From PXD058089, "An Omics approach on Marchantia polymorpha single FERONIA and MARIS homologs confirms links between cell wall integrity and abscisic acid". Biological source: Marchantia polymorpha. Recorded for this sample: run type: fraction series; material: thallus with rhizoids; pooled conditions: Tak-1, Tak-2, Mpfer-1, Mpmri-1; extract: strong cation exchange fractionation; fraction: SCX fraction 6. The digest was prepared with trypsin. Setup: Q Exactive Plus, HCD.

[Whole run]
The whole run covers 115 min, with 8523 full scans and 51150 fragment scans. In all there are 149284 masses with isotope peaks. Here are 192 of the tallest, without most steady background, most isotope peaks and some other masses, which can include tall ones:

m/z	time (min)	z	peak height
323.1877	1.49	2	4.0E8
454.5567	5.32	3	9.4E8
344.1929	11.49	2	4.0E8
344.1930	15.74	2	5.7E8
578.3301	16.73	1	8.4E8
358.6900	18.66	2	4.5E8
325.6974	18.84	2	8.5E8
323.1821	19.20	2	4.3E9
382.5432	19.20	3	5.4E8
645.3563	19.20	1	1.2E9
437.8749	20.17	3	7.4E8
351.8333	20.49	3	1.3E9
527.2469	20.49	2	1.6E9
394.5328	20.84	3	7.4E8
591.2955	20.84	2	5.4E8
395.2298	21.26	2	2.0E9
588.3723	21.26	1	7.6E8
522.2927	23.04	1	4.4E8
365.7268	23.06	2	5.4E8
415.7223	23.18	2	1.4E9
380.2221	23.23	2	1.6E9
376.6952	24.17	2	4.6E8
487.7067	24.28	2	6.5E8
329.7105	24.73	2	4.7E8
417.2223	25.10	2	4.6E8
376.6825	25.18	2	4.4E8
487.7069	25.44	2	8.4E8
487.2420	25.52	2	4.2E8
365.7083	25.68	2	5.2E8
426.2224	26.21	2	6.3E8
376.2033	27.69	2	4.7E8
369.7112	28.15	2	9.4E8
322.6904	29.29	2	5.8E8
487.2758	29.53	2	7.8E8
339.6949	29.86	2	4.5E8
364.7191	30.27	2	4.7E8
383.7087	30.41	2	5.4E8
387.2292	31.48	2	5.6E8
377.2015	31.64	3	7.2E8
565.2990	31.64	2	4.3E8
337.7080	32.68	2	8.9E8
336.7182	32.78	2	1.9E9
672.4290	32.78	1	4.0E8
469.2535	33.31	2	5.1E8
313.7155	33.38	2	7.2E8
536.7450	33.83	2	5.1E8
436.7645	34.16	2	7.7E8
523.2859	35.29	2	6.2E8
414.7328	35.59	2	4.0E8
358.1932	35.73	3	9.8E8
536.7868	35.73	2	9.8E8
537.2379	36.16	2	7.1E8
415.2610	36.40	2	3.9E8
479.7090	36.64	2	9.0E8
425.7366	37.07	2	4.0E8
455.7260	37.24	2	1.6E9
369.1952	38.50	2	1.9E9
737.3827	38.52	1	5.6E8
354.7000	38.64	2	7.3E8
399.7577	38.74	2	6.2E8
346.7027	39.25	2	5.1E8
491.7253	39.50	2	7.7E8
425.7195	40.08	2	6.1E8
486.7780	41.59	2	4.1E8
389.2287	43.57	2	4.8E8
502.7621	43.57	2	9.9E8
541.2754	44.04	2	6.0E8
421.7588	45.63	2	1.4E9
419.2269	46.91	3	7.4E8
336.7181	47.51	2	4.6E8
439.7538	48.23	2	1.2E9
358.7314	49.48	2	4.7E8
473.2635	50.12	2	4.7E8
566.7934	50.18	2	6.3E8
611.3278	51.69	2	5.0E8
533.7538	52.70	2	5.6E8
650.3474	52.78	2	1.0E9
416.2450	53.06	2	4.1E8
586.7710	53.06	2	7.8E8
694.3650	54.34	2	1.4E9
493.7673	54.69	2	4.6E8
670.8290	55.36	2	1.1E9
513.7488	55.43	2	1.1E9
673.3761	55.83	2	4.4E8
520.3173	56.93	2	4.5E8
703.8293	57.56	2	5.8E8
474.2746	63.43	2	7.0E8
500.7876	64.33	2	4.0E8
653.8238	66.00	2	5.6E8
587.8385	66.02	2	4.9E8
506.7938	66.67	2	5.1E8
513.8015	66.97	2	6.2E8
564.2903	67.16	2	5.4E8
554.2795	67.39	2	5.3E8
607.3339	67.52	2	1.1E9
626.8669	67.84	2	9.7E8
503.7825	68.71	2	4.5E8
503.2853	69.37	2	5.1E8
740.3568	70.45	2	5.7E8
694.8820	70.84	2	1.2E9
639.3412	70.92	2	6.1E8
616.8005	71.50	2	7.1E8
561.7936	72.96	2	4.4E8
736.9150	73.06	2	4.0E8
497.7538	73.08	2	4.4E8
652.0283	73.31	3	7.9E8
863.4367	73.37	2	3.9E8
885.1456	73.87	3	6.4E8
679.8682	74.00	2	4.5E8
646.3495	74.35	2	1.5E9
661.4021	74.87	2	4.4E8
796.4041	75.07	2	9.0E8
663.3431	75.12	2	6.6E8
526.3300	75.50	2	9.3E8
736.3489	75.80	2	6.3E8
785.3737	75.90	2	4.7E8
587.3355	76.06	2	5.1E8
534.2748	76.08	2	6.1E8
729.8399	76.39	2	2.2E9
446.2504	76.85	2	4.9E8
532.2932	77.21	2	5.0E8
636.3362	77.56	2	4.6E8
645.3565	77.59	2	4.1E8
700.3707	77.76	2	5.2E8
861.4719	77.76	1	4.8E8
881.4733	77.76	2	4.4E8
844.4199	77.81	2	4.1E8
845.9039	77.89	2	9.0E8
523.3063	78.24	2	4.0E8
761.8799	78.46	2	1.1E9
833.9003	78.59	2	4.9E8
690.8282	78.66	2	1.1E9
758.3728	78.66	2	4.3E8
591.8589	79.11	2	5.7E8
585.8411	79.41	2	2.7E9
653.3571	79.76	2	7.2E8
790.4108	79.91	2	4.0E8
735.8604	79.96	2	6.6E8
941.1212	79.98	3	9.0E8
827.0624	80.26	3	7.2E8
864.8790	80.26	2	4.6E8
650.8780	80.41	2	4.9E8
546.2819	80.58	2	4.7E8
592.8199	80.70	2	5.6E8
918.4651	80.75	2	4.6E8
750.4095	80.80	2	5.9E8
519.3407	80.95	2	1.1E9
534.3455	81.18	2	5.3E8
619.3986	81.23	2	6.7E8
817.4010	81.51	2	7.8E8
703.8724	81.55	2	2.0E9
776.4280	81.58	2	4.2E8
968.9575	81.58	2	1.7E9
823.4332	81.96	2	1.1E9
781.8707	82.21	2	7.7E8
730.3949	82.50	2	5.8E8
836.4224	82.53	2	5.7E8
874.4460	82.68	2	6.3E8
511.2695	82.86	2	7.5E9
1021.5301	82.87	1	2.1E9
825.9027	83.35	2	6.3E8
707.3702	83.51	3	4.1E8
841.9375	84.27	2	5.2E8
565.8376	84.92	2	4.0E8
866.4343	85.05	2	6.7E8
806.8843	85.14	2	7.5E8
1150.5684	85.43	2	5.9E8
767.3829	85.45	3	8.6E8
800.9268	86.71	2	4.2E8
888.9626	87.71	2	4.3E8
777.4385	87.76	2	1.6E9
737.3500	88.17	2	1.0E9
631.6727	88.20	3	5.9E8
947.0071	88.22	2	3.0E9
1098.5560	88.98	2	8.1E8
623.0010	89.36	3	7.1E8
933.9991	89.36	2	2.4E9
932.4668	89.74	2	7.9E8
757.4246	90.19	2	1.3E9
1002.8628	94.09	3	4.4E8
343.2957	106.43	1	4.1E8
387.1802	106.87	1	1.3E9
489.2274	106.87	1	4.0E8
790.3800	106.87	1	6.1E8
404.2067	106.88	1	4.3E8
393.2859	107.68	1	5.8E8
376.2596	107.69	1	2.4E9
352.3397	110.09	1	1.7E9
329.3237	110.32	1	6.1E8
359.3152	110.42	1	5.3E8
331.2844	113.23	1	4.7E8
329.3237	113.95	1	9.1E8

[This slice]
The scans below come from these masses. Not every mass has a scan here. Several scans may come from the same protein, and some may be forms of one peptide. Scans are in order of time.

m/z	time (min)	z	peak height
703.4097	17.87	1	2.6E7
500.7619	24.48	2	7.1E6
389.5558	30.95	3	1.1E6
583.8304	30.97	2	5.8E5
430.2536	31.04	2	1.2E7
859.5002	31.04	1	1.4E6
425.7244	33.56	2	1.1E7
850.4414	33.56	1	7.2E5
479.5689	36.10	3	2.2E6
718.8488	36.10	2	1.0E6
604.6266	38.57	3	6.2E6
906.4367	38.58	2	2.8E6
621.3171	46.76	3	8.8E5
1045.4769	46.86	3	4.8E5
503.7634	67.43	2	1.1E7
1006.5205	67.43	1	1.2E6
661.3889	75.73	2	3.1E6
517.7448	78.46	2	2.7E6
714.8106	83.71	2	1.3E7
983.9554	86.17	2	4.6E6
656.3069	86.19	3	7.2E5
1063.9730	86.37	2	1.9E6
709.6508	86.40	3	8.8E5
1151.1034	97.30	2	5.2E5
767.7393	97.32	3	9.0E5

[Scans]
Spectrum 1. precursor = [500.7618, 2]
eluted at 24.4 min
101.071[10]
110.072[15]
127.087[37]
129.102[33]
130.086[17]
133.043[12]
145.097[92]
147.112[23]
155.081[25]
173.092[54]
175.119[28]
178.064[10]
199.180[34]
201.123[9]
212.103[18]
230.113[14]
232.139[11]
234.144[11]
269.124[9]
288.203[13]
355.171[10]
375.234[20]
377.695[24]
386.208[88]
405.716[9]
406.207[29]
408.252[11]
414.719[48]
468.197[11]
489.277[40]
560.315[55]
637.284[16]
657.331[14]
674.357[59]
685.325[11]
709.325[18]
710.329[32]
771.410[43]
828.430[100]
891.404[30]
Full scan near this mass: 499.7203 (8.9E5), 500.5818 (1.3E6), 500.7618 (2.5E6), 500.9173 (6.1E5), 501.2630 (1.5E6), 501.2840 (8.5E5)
Fragment assignments: 145.097: a2 | 155.081: b2-H2O | 173.092: b2 | 175.119: y1 | 201.123: SL internal | 212.103: b3-H2O | 230.113: b3 | 269.124: GPN internal | 288.203: y2 | 375.234: y3 | 377.695: y7-NH3++ | 386.208: y7++ | 405.716: y8-H2O++ | 406.207: y8-NH3++ | 414.719: y8++ | 489.277: y4 | 560.315: y5 | 657.331: y6-NH3 | 674.357: y6 | 771.410: y7 | 828.430: y8
Putative peptide: TAGPNANSLR
Conf.: 99%
From: Peroxidase (AXG93_1420s1100, A0A176VWW2)

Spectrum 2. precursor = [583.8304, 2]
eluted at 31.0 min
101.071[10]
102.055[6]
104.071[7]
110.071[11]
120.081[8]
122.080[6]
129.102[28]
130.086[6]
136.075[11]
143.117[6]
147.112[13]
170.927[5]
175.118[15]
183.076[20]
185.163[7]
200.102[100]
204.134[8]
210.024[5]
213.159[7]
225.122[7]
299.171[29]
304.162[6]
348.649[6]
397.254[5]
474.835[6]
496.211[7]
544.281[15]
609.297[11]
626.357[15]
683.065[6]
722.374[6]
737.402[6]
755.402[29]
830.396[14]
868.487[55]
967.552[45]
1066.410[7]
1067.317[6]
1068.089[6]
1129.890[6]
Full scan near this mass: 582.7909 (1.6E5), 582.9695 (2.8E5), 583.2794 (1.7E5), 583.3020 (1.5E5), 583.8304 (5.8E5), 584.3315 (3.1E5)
Fragment assignments: 101.071: immonium Q | 102.055: immonium E | 110.071: immonium H | 129.102: y1-H2O | 130.086: y1-NH3 | 147.112: y1 | 183.076: b2-NH3 | 185.163: VI-CO internal | 200.102: b2 | 213.159: VI internal | 299.171: b3 | 397.254: y3 | 626.357: y6 | 755.402: y7 | 868.487: y8 | 967.552: y9
Putative peptide: AQVIETGAHIK
Conf.: 99%
From: Uncharacterized protein (AXG93_1154s1460, A0A176WTT7)

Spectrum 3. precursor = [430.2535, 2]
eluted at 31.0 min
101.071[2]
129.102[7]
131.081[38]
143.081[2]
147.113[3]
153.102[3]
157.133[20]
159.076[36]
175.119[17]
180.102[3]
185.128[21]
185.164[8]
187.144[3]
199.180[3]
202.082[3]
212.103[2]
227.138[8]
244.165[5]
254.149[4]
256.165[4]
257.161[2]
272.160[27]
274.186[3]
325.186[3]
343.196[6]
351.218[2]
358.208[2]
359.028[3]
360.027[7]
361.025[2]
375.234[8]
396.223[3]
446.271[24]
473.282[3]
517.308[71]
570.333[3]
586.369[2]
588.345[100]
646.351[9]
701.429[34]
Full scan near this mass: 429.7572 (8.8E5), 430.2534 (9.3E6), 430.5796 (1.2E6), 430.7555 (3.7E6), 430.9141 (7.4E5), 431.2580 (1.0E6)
Fragment assignments: 131.081: a2 | 143.081: AA internal | 157.133: AL-CO internal | 159.076: b2 | 175.119: y1 | 185.128: AL internal | 244.165: a3 | 254.149: b3-H2O | 256.165: ALA internal | 257.161: y2-NH3 | 272.160: b3 | 274.186: y2 | 325.186: b4-H2O | 343.196: b4 | 351.218: y7++ | 358.208: y3-NH3 | 375.234: y3 | 396.223: b5-H2O | 446.271: y4 | 517.308: y5 | 570.333: y6-H2O | 588.345: y6 | 701.429: y7
Putative peptide: SALAAATVR
Conf.: 99%
From: Uncharacterized protein (AXG93_1154s1460, A0A176WTT7)

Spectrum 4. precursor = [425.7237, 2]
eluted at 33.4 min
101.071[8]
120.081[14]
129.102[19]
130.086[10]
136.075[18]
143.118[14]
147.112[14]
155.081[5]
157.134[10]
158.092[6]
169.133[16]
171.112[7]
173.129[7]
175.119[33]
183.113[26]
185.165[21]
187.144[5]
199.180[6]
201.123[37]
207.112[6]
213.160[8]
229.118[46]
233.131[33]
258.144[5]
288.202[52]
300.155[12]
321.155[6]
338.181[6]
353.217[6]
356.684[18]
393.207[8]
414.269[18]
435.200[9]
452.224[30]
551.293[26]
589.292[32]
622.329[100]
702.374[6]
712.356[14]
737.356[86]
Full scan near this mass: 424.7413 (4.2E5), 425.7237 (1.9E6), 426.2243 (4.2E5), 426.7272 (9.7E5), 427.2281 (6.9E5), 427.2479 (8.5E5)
Fragment assignments: 136.075: immonium Y | 143.118: AV-CO internal | 158.092: y1-NH3 | 171.112: AV internal | 175.119: y1 | 201.123: a2 | 229.118: b2 | 300.155: b3 | 321.155: y2-NH3 | 338.181: y2 | 435.200: y3-NH3 | 452.224: y3 | 551.293: y4 | 622.329: y5 | 737.356: y6
Putative peptide: LDAVNYR
Conf.: 99%
From: Uncharacterized protein (AXG93_1154s1460, A0A176WTT7)

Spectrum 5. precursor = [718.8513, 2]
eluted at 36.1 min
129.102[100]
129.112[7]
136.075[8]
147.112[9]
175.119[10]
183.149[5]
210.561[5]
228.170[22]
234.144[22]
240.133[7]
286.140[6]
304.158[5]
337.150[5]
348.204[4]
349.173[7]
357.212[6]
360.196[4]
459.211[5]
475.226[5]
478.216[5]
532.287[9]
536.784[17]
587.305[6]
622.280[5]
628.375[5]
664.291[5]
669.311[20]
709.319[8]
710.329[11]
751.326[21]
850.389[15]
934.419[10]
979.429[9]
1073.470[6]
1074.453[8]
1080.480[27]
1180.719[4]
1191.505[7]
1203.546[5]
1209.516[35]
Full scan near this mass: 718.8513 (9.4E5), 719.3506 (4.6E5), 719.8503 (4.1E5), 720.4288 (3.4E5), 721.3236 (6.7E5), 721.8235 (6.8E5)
Fragment assignments: 129.102: y1-H2O | 147.112: y1 | 228.170: b2 | 234.144: y2 | 349.173: y3 | 357.212: b3 | 478.216: y4 | 587.305: b5 | 664.291: y5 | 669.311: y11++ | 710.329: parent-NH3++ | 751.326: y6 | 850.389: y7 | 979.429: y8 | 1080.480: y9 | 1191.505: y10-H2O | 1203.546: b10 | 1209.516: y10
Putative peptide: VKETEVSWEDSK
Conf.: 99%
From: Uncharacterized protein (AXG93_1154s1460, A0A176WTT7)

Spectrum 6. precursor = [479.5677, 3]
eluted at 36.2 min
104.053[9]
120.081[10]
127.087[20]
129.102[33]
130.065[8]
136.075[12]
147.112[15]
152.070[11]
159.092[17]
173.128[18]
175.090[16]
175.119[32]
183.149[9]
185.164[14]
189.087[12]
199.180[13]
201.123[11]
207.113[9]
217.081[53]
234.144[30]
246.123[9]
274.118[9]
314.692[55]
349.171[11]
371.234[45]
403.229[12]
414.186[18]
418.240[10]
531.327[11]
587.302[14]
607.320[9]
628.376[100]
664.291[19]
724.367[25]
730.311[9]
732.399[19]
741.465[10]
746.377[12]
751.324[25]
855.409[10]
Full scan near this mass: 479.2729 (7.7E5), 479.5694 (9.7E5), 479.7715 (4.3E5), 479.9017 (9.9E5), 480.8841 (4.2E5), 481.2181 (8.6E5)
Same neutral mass as scan 5, at another charge and at about the same time. Recurring here: that scan's b5, y1, y2, y3, y5 and y6.
Fragment assignments: 129.102: y1-H2O | 147.112: y1 | 159.092: immonium W | 175.090: y3++ | 234.144: y2 | 349.171: y3 | 587.302: b5 | 664.291: y5 | 751.324: y6
Putative peptide: VKETEVSWEDSK
Conf.: 99%
From: Uncharacterized protein (AXG93_1154s1460, A0A176WTT7)

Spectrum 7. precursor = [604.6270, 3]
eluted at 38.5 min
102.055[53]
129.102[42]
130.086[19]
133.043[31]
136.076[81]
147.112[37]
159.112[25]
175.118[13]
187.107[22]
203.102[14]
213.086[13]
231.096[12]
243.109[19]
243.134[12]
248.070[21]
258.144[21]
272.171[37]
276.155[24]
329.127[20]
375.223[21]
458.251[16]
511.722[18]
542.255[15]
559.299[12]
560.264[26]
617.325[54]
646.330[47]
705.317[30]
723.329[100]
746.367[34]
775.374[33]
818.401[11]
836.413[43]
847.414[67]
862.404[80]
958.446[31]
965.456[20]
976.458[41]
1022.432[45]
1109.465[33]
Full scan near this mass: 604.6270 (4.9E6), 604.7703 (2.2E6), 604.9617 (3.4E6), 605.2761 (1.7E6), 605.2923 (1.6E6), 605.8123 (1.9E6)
Fragment assignments: 102.055: immonium E | 129.102: y1-H2O | 130.086: y1-NH3 | 136.076: immonium Y | 147.112: y1 | 203.102: ET-CO internal | 213.086: ET-H2O internal | 231.096: ET internal | 243.109: NQ internal | 243.134: LE internal | 258.144: y2-H2O | 276.155: y2 | 375.223: y3 | 542.255: b5-H2O | 560.264: b5 | 617.325: y5 | 705.317: b6-H2O | 723.329: b6 | 746.367: y6 | 818.401: b7-H2O | 836.413: b7 | 847.414: y7 | 958.446: y8-H2O | 965.456: b8 | 976.458: y8
Putative peptide: KTQDSYLETENQVEK
Conf.: 99%
From: Uncharacterized protein (AXG93_1154s1460, A0A176WTT7)
Looks chimeric with: VSC[+57.0215]SESTWPR (2+), giving 175.118: y1 | 187.107: b2 | 272.171: y2 | 458.251: y3 | 559.299: y4 | 646.330: y5 | 775.374: y6 | 862.404: y7 | 1022.432: y8 | 1109.465: y9

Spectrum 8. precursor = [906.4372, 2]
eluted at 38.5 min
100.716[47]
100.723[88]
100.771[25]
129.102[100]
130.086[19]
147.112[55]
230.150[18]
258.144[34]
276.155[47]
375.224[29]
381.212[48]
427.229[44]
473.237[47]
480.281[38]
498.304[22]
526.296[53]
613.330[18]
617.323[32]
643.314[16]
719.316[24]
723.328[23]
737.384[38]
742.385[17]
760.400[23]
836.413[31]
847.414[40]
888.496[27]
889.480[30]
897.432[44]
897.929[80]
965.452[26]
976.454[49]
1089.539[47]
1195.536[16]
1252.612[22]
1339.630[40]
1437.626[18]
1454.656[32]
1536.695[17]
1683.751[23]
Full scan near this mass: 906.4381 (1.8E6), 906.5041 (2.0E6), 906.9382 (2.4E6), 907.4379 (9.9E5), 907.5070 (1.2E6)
The same neutral mass as scan 7, in a different charge state and at about the same time. Shared peaks include that scan's b7, b8, y1, y2, y3, y5, y7 and y8.
Fragment assignments: 129.102: y1-H2O | 130.086: y1-NH3 | 147.112: y1 | 230.150: b2 | 258.144: y2-H2O | 276.155: y2 | 375.224: y3 | 473.237: b4 | 617.323: y5 | 719.316: b12++ | 723.328: b6 | 836.413: b7 | 847.414: y7 | 897.432: parent-H2O++ | 897.929: parent-NH3++ | 965.452: b8 | 976.454: y8 | 1089.539: y9 | 1195.536: b10 | 1252.612: y10 | 1339.630: y11 | 1437.626: b12 | 1454.656: y12 | 1536.695: b13 | 1683.751: y14
Putative peptide: KTQDSYLETENQVEK
Conf.: 99%
From: Uncharacterized protein (AXG93_1154s1460, A0A176WTT7)

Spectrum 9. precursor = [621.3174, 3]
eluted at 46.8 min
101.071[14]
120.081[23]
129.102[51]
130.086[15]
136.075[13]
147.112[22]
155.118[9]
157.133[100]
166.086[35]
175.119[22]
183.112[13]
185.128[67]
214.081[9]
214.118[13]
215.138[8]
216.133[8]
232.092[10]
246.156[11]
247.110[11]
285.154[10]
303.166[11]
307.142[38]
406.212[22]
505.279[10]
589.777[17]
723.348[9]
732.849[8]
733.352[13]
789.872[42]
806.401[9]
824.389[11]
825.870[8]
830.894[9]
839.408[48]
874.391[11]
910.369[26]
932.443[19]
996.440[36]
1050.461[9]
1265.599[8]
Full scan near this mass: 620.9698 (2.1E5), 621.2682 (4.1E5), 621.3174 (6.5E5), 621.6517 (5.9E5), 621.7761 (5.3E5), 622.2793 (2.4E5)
Fragment assignments: none made
Putative peptide: unknown

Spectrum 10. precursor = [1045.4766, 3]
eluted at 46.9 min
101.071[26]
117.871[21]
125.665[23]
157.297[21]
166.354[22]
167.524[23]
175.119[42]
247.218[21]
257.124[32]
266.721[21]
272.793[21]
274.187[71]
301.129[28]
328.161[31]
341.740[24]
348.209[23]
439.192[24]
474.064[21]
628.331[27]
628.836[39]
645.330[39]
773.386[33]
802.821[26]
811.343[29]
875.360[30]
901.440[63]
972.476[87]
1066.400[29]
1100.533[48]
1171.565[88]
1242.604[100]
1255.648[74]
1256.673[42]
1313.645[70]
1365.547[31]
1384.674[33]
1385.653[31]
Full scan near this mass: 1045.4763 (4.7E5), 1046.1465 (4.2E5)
Fragment assignments: none made
Putative peptide: unknown

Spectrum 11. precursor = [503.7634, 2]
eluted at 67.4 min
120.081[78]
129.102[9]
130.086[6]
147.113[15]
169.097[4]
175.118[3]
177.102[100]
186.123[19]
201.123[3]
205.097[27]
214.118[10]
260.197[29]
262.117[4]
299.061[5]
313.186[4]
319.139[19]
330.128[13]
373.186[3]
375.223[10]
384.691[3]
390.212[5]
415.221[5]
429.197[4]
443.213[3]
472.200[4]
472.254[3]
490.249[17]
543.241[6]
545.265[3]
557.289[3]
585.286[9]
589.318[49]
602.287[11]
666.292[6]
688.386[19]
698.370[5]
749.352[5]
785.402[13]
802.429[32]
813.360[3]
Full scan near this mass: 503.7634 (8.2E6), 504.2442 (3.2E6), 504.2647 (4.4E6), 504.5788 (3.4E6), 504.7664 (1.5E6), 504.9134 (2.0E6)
Fragment assignments: 120.081: immonium F | 129.102: y1-H2O | 130.086: y1-NH3 | 147.113: y1 | 177.102: a2 | 186.123: NV-CO internal | 205.097: b2 | 214.118: NV internal | 260.197: y2 | 262.117: FN internal | 313.186: NVV internal | 319.139: b3 | 330.128: VDD internal | 375.223: y3 | 429.197: VVDD internal | 443.213: VDDI internal | 490.249: y4 | 589.318: y5 | 688.386: y6 | 785.402: y7-NH3 | 802.429: y7
Putative peptide: GFNVVDDIK
Conf.: 99%
From: Peroxidase (AXG93_1420s1100, A0A176VWW2)
Looks chimeric with: SPTGEIIFGGETM[+15.9949]R (3+), giving 175.118: y1 | 472.200: b5 | 585.286: b6 | 698.370: b7 | 813.360: y7

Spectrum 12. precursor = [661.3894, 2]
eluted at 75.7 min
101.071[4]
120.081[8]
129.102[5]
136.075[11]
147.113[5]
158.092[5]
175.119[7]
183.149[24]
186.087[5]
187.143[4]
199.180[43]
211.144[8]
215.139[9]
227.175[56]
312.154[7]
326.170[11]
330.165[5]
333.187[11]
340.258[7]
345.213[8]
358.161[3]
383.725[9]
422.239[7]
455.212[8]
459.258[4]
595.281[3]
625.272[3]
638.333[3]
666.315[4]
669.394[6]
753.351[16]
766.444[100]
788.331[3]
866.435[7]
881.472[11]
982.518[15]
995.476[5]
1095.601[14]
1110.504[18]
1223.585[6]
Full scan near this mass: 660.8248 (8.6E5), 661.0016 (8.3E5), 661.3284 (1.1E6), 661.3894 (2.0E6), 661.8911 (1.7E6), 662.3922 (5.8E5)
Fragment assignments: 129.102: y1-H2O | 147.113: y1 | 183.149: PL-CO internal | 187.143: LT-CO internal | 199.180: a2 | 211.144: PL internal | 215.139: LT internal | 227.175: b2 | 312.154: LTD-H2O internal | 330.165: LTD internal | 340.258: b3 | 345.213: y3 | 383.725: y7++ | 422.239: PPLN internal | 459.258: y4 | 669.394: y6 | 766.444: y7 | 881.472: y8 | 982.518: y9 | 1095.601: y10
Putative peptide: ILLTDPPLNPTK
Conf.: 99%
From: Actin-related protein 2 (AXG93_2269s1080, A0A176VJK7)

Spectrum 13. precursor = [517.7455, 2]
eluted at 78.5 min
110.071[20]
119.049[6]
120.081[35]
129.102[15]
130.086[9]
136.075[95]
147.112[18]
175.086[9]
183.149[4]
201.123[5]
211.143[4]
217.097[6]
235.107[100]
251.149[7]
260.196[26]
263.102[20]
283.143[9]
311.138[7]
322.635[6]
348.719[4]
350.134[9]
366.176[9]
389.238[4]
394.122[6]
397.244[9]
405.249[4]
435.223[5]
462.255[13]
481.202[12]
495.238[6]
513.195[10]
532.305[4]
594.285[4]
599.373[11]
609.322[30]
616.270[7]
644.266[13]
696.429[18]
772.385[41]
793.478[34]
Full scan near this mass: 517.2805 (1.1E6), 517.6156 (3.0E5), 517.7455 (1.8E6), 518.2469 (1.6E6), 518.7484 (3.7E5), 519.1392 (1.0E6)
Fragment assignments: 120.081: immonium F | 129.102: y1-H2O | 130.086: y1-NH3 | 136.075: immonium Y | 147.112: y1 | 235.107: a2 | 260.196: y2 | 263.102: b2 | 283.143: FY-CO internal | 311.138: FY internal | 350.134: FSD internal | 462.255: y4 | 513.195: YFSD internal | 609.322: y5 | 772.385: y6
Putative peptide: DFYFSDIK
Conf.: 99%
From: Tyrosinase copper-binding domain-containing protein (Mp_6g19040, A0AAF6BTN5)
Looks chimeric with: YDDIHIPPPILEK (3+), giving 389.238: y3 | 394.122: b3 | 599.373: y5 | 644.266: b5 | 696.429: y6 | 793.478: y7

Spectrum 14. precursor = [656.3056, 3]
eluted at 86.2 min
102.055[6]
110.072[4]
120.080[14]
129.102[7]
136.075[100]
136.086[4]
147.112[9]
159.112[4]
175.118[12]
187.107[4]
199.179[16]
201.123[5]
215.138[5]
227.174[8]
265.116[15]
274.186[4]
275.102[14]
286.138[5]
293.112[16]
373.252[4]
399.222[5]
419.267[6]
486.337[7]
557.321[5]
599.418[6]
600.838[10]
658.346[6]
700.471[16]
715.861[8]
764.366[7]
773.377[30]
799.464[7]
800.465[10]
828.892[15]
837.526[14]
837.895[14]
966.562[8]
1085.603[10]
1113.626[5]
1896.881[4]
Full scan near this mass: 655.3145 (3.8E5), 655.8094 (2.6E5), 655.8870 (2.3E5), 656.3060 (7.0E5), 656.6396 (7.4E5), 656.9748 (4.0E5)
Fragment assignments: 102.055: a1 | 110.072: immonium H | 120.080: immonium F | 136.075: immonium Y | 175.118: y1 | 199.179: LL-CO internal | 215.138: TL internal | 227.174: LL internal | 265.116: a2 | 274.186: y2 | 275.102: b2-H2O | 293.112: b2 | 373.252: y3 | 419.267: y7++ | 486.337: y4 | 557.321: y9++ | 599.418: y5 | 600.838: y10++ | 658.346: y11++ | 700.471: y6 | 715.861: y12++ | 764.366: y13-H2O++ | 773.377: y13++ | 828.892: y14-H2O++ | 837.526: y7 | 837.895: y14++ | 966.562: y8 | 1113.626: y9
Putative peptide: [+42.0106]-SYEDDDSFEHTLLVVR
Conf.: 99%
From: NECAP PHear domain-containing protein (MARPO_0012s0162, A0A2R6XJF9)

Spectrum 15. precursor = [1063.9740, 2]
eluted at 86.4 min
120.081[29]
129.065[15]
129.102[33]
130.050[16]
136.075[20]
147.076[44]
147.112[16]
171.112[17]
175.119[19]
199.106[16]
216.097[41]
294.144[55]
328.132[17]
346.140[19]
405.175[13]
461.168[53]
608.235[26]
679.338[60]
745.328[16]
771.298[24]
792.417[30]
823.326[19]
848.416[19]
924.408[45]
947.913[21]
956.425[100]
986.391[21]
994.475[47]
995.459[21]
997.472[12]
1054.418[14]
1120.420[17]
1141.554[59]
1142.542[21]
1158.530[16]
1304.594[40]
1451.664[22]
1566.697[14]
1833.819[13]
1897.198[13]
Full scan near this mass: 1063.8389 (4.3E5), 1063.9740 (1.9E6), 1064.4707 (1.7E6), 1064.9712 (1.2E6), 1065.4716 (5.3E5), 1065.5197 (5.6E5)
Fragment assignments: 120.081: immonium F | 129.065: y1-H2O | 130.050: y1-NH3 | 136.075: immonium Y | 147.076: y1 | 171.112: PT-CO internal | 199.106: PT internal | 216.097: b2 | 294.144: y2 | 328.132: PTM[+15.9949]-H2O internal | 346.140: PTM[+15.9949] internal | 405.175: y3-H2O | 461.168: PTM[+15.9949]D internal | 608.235: PTM[+15.9949]DF internal | 679.338: y5 | 771.298: PTM[+15.9949]DFY internal | 792.417: y6 | 823.326: b7 | 947.913: y15-NH3++ | 956.425: y15++ | 986.391: b8 | 994.475: y8 | 1141.554: y9 | 1304.594: y10 | 1451.664: y11 | 1566.697: y12 | 1833.819: b15
Putative peptide: TNPTM[+15.9949]DFYFSDIKQEFQ
Conf.: 99%
From: Tyrosinase copper-binding domain-containing protein (Mp_6g19040, A0AAF6BTN5)

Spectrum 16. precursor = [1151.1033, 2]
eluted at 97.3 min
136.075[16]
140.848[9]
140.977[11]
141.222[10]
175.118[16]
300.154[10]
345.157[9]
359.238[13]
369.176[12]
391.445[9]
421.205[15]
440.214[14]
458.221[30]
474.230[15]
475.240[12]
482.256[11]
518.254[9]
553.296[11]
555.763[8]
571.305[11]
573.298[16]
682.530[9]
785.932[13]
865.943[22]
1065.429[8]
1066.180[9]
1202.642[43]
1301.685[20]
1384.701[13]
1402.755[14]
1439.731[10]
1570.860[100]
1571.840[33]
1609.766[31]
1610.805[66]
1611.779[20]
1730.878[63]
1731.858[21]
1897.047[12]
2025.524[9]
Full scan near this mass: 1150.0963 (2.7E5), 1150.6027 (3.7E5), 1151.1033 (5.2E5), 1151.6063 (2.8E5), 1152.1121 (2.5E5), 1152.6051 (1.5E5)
Fragment assignments: 175.118: y1 | 300.154: VEA internal | 345.157: AIC[+57.0215] internal | 359.238: y3 | 369.176: b4-H2O | 440.214: b5-H2O | 458.221: b5 | 553.296: b6-H2O | 571.305: b6 | 785.932: y15++ | 865.943: y16++ | 1202.642: y11 | 1402.755: y13 | 1570.860: y15 | 1730.878: y16
Putative peptide: ASVEAIC[+57.0215]PATVSC[+57.0215]ADILAILAR
Conf.: 90%
From: Peroxidase (AXG93_1420s1100, A0A176VWW2)

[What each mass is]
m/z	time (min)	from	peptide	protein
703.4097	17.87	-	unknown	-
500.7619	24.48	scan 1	TAGPNANSLR	Peroxidase (A0A176VWW2)
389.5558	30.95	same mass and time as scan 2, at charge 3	AQVIETGAHIK	Uncharacterized protein (A0A176WTT7)
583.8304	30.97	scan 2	AQVIETGAHIK	Uncharacterized protein (A0A176WTT7)
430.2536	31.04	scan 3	SALAAATVR	Uncharacterized protein (A0A176WTT7)
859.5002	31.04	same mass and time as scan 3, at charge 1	SALAAATVR	Uncharacterized protein (A0A176WTT7)
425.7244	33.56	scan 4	LDAVNYR	Uncharacterized protein (A0A176WTT7)
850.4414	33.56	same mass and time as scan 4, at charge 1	LDAVNYR	Uncharacterized protein (A0A176WTT7)
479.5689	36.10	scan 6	VKETEVSWEDSK	Uncharacterized protein (A0A176WTT7)
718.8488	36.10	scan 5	VKETEVSWEDSK	Uncharacterized protein (A0A176WTT7)
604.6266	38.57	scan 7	KTQDSYLETENQVEK	Uncharacterized protein (A0A176WTT7)
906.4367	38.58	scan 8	KTQDSYLETENQVEK	Uncharacterized protein (A0A176WTT7)
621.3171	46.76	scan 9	unknown	-
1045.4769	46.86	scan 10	unknown	-
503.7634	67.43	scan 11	GFNVVDDIK	Peroxidase (A0A176VWW2)
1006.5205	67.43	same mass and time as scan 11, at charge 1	GFNVVDDIK	Peroxidase (A0A176VWW2)
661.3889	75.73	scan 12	ILLTDPPLNPTK	Actin-related protein 2 (A0A176VJK7)
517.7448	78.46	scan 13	DFYFSDIK	Tyrosinase copper-binding domain-containing protein (A0AAF6BTN5)
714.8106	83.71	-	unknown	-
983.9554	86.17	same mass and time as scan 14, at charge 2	[+42.0106]-SYEDDDSFEHTLLVVR	NECAP PHear domain-containing protein (A0A2R6XJF9)
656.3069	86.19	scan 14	[+42.0106]-SYEDDDSFEHTLLVVR	NECAP PHear domain-containing protein (A0A2R6XJF9)
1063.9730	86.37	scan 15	TNPTM[+15.9949]DFYFSDIKQEFQ	Tyrosinase copper-binding domain-containing protein (A0AAF6BTN5)
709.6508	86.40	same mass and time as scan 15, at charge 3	TNPTM[+15.9949]DFYFSDIKQEFQ	Tyrosinase copper-binding domain-containing protein (A0AAF6BTN5)
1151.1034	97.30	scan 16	ASVEAIC[+57.0215]PATVSC[+57.0215]ADILAILAR	Peroxidase (A0A176VWW2)
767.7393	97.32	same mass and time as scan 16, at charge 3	ASVEAIC[+57.0215]PATVSC[+57.0215]ADILAILAR	Peroxidase (A0A176VWW2)

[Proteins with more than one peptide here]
- Scans 1, 11 and 16: 3 peptides of Peroxidase (AXG93_1420s1100, A0A176VWW2). These scans cover residues 95-135 of its 332 residues.
- Scans 2, 3, 4, 5, 6, 7 and 8: 5 peptides of Uncharacterized protein (AXG93_1154s1460, A0A176WTT7). These scans cover residues 352-358, 395-403, 468-479, 539-553 and 624-634 of its 706 residues.
- Scans 13 and 15: 2 peptides of Tyrosinase copper-binding domain-containing protein (Mp_6g19040, A0AAF6BTN5). These scans cover residues 604-620 of its 620 residues.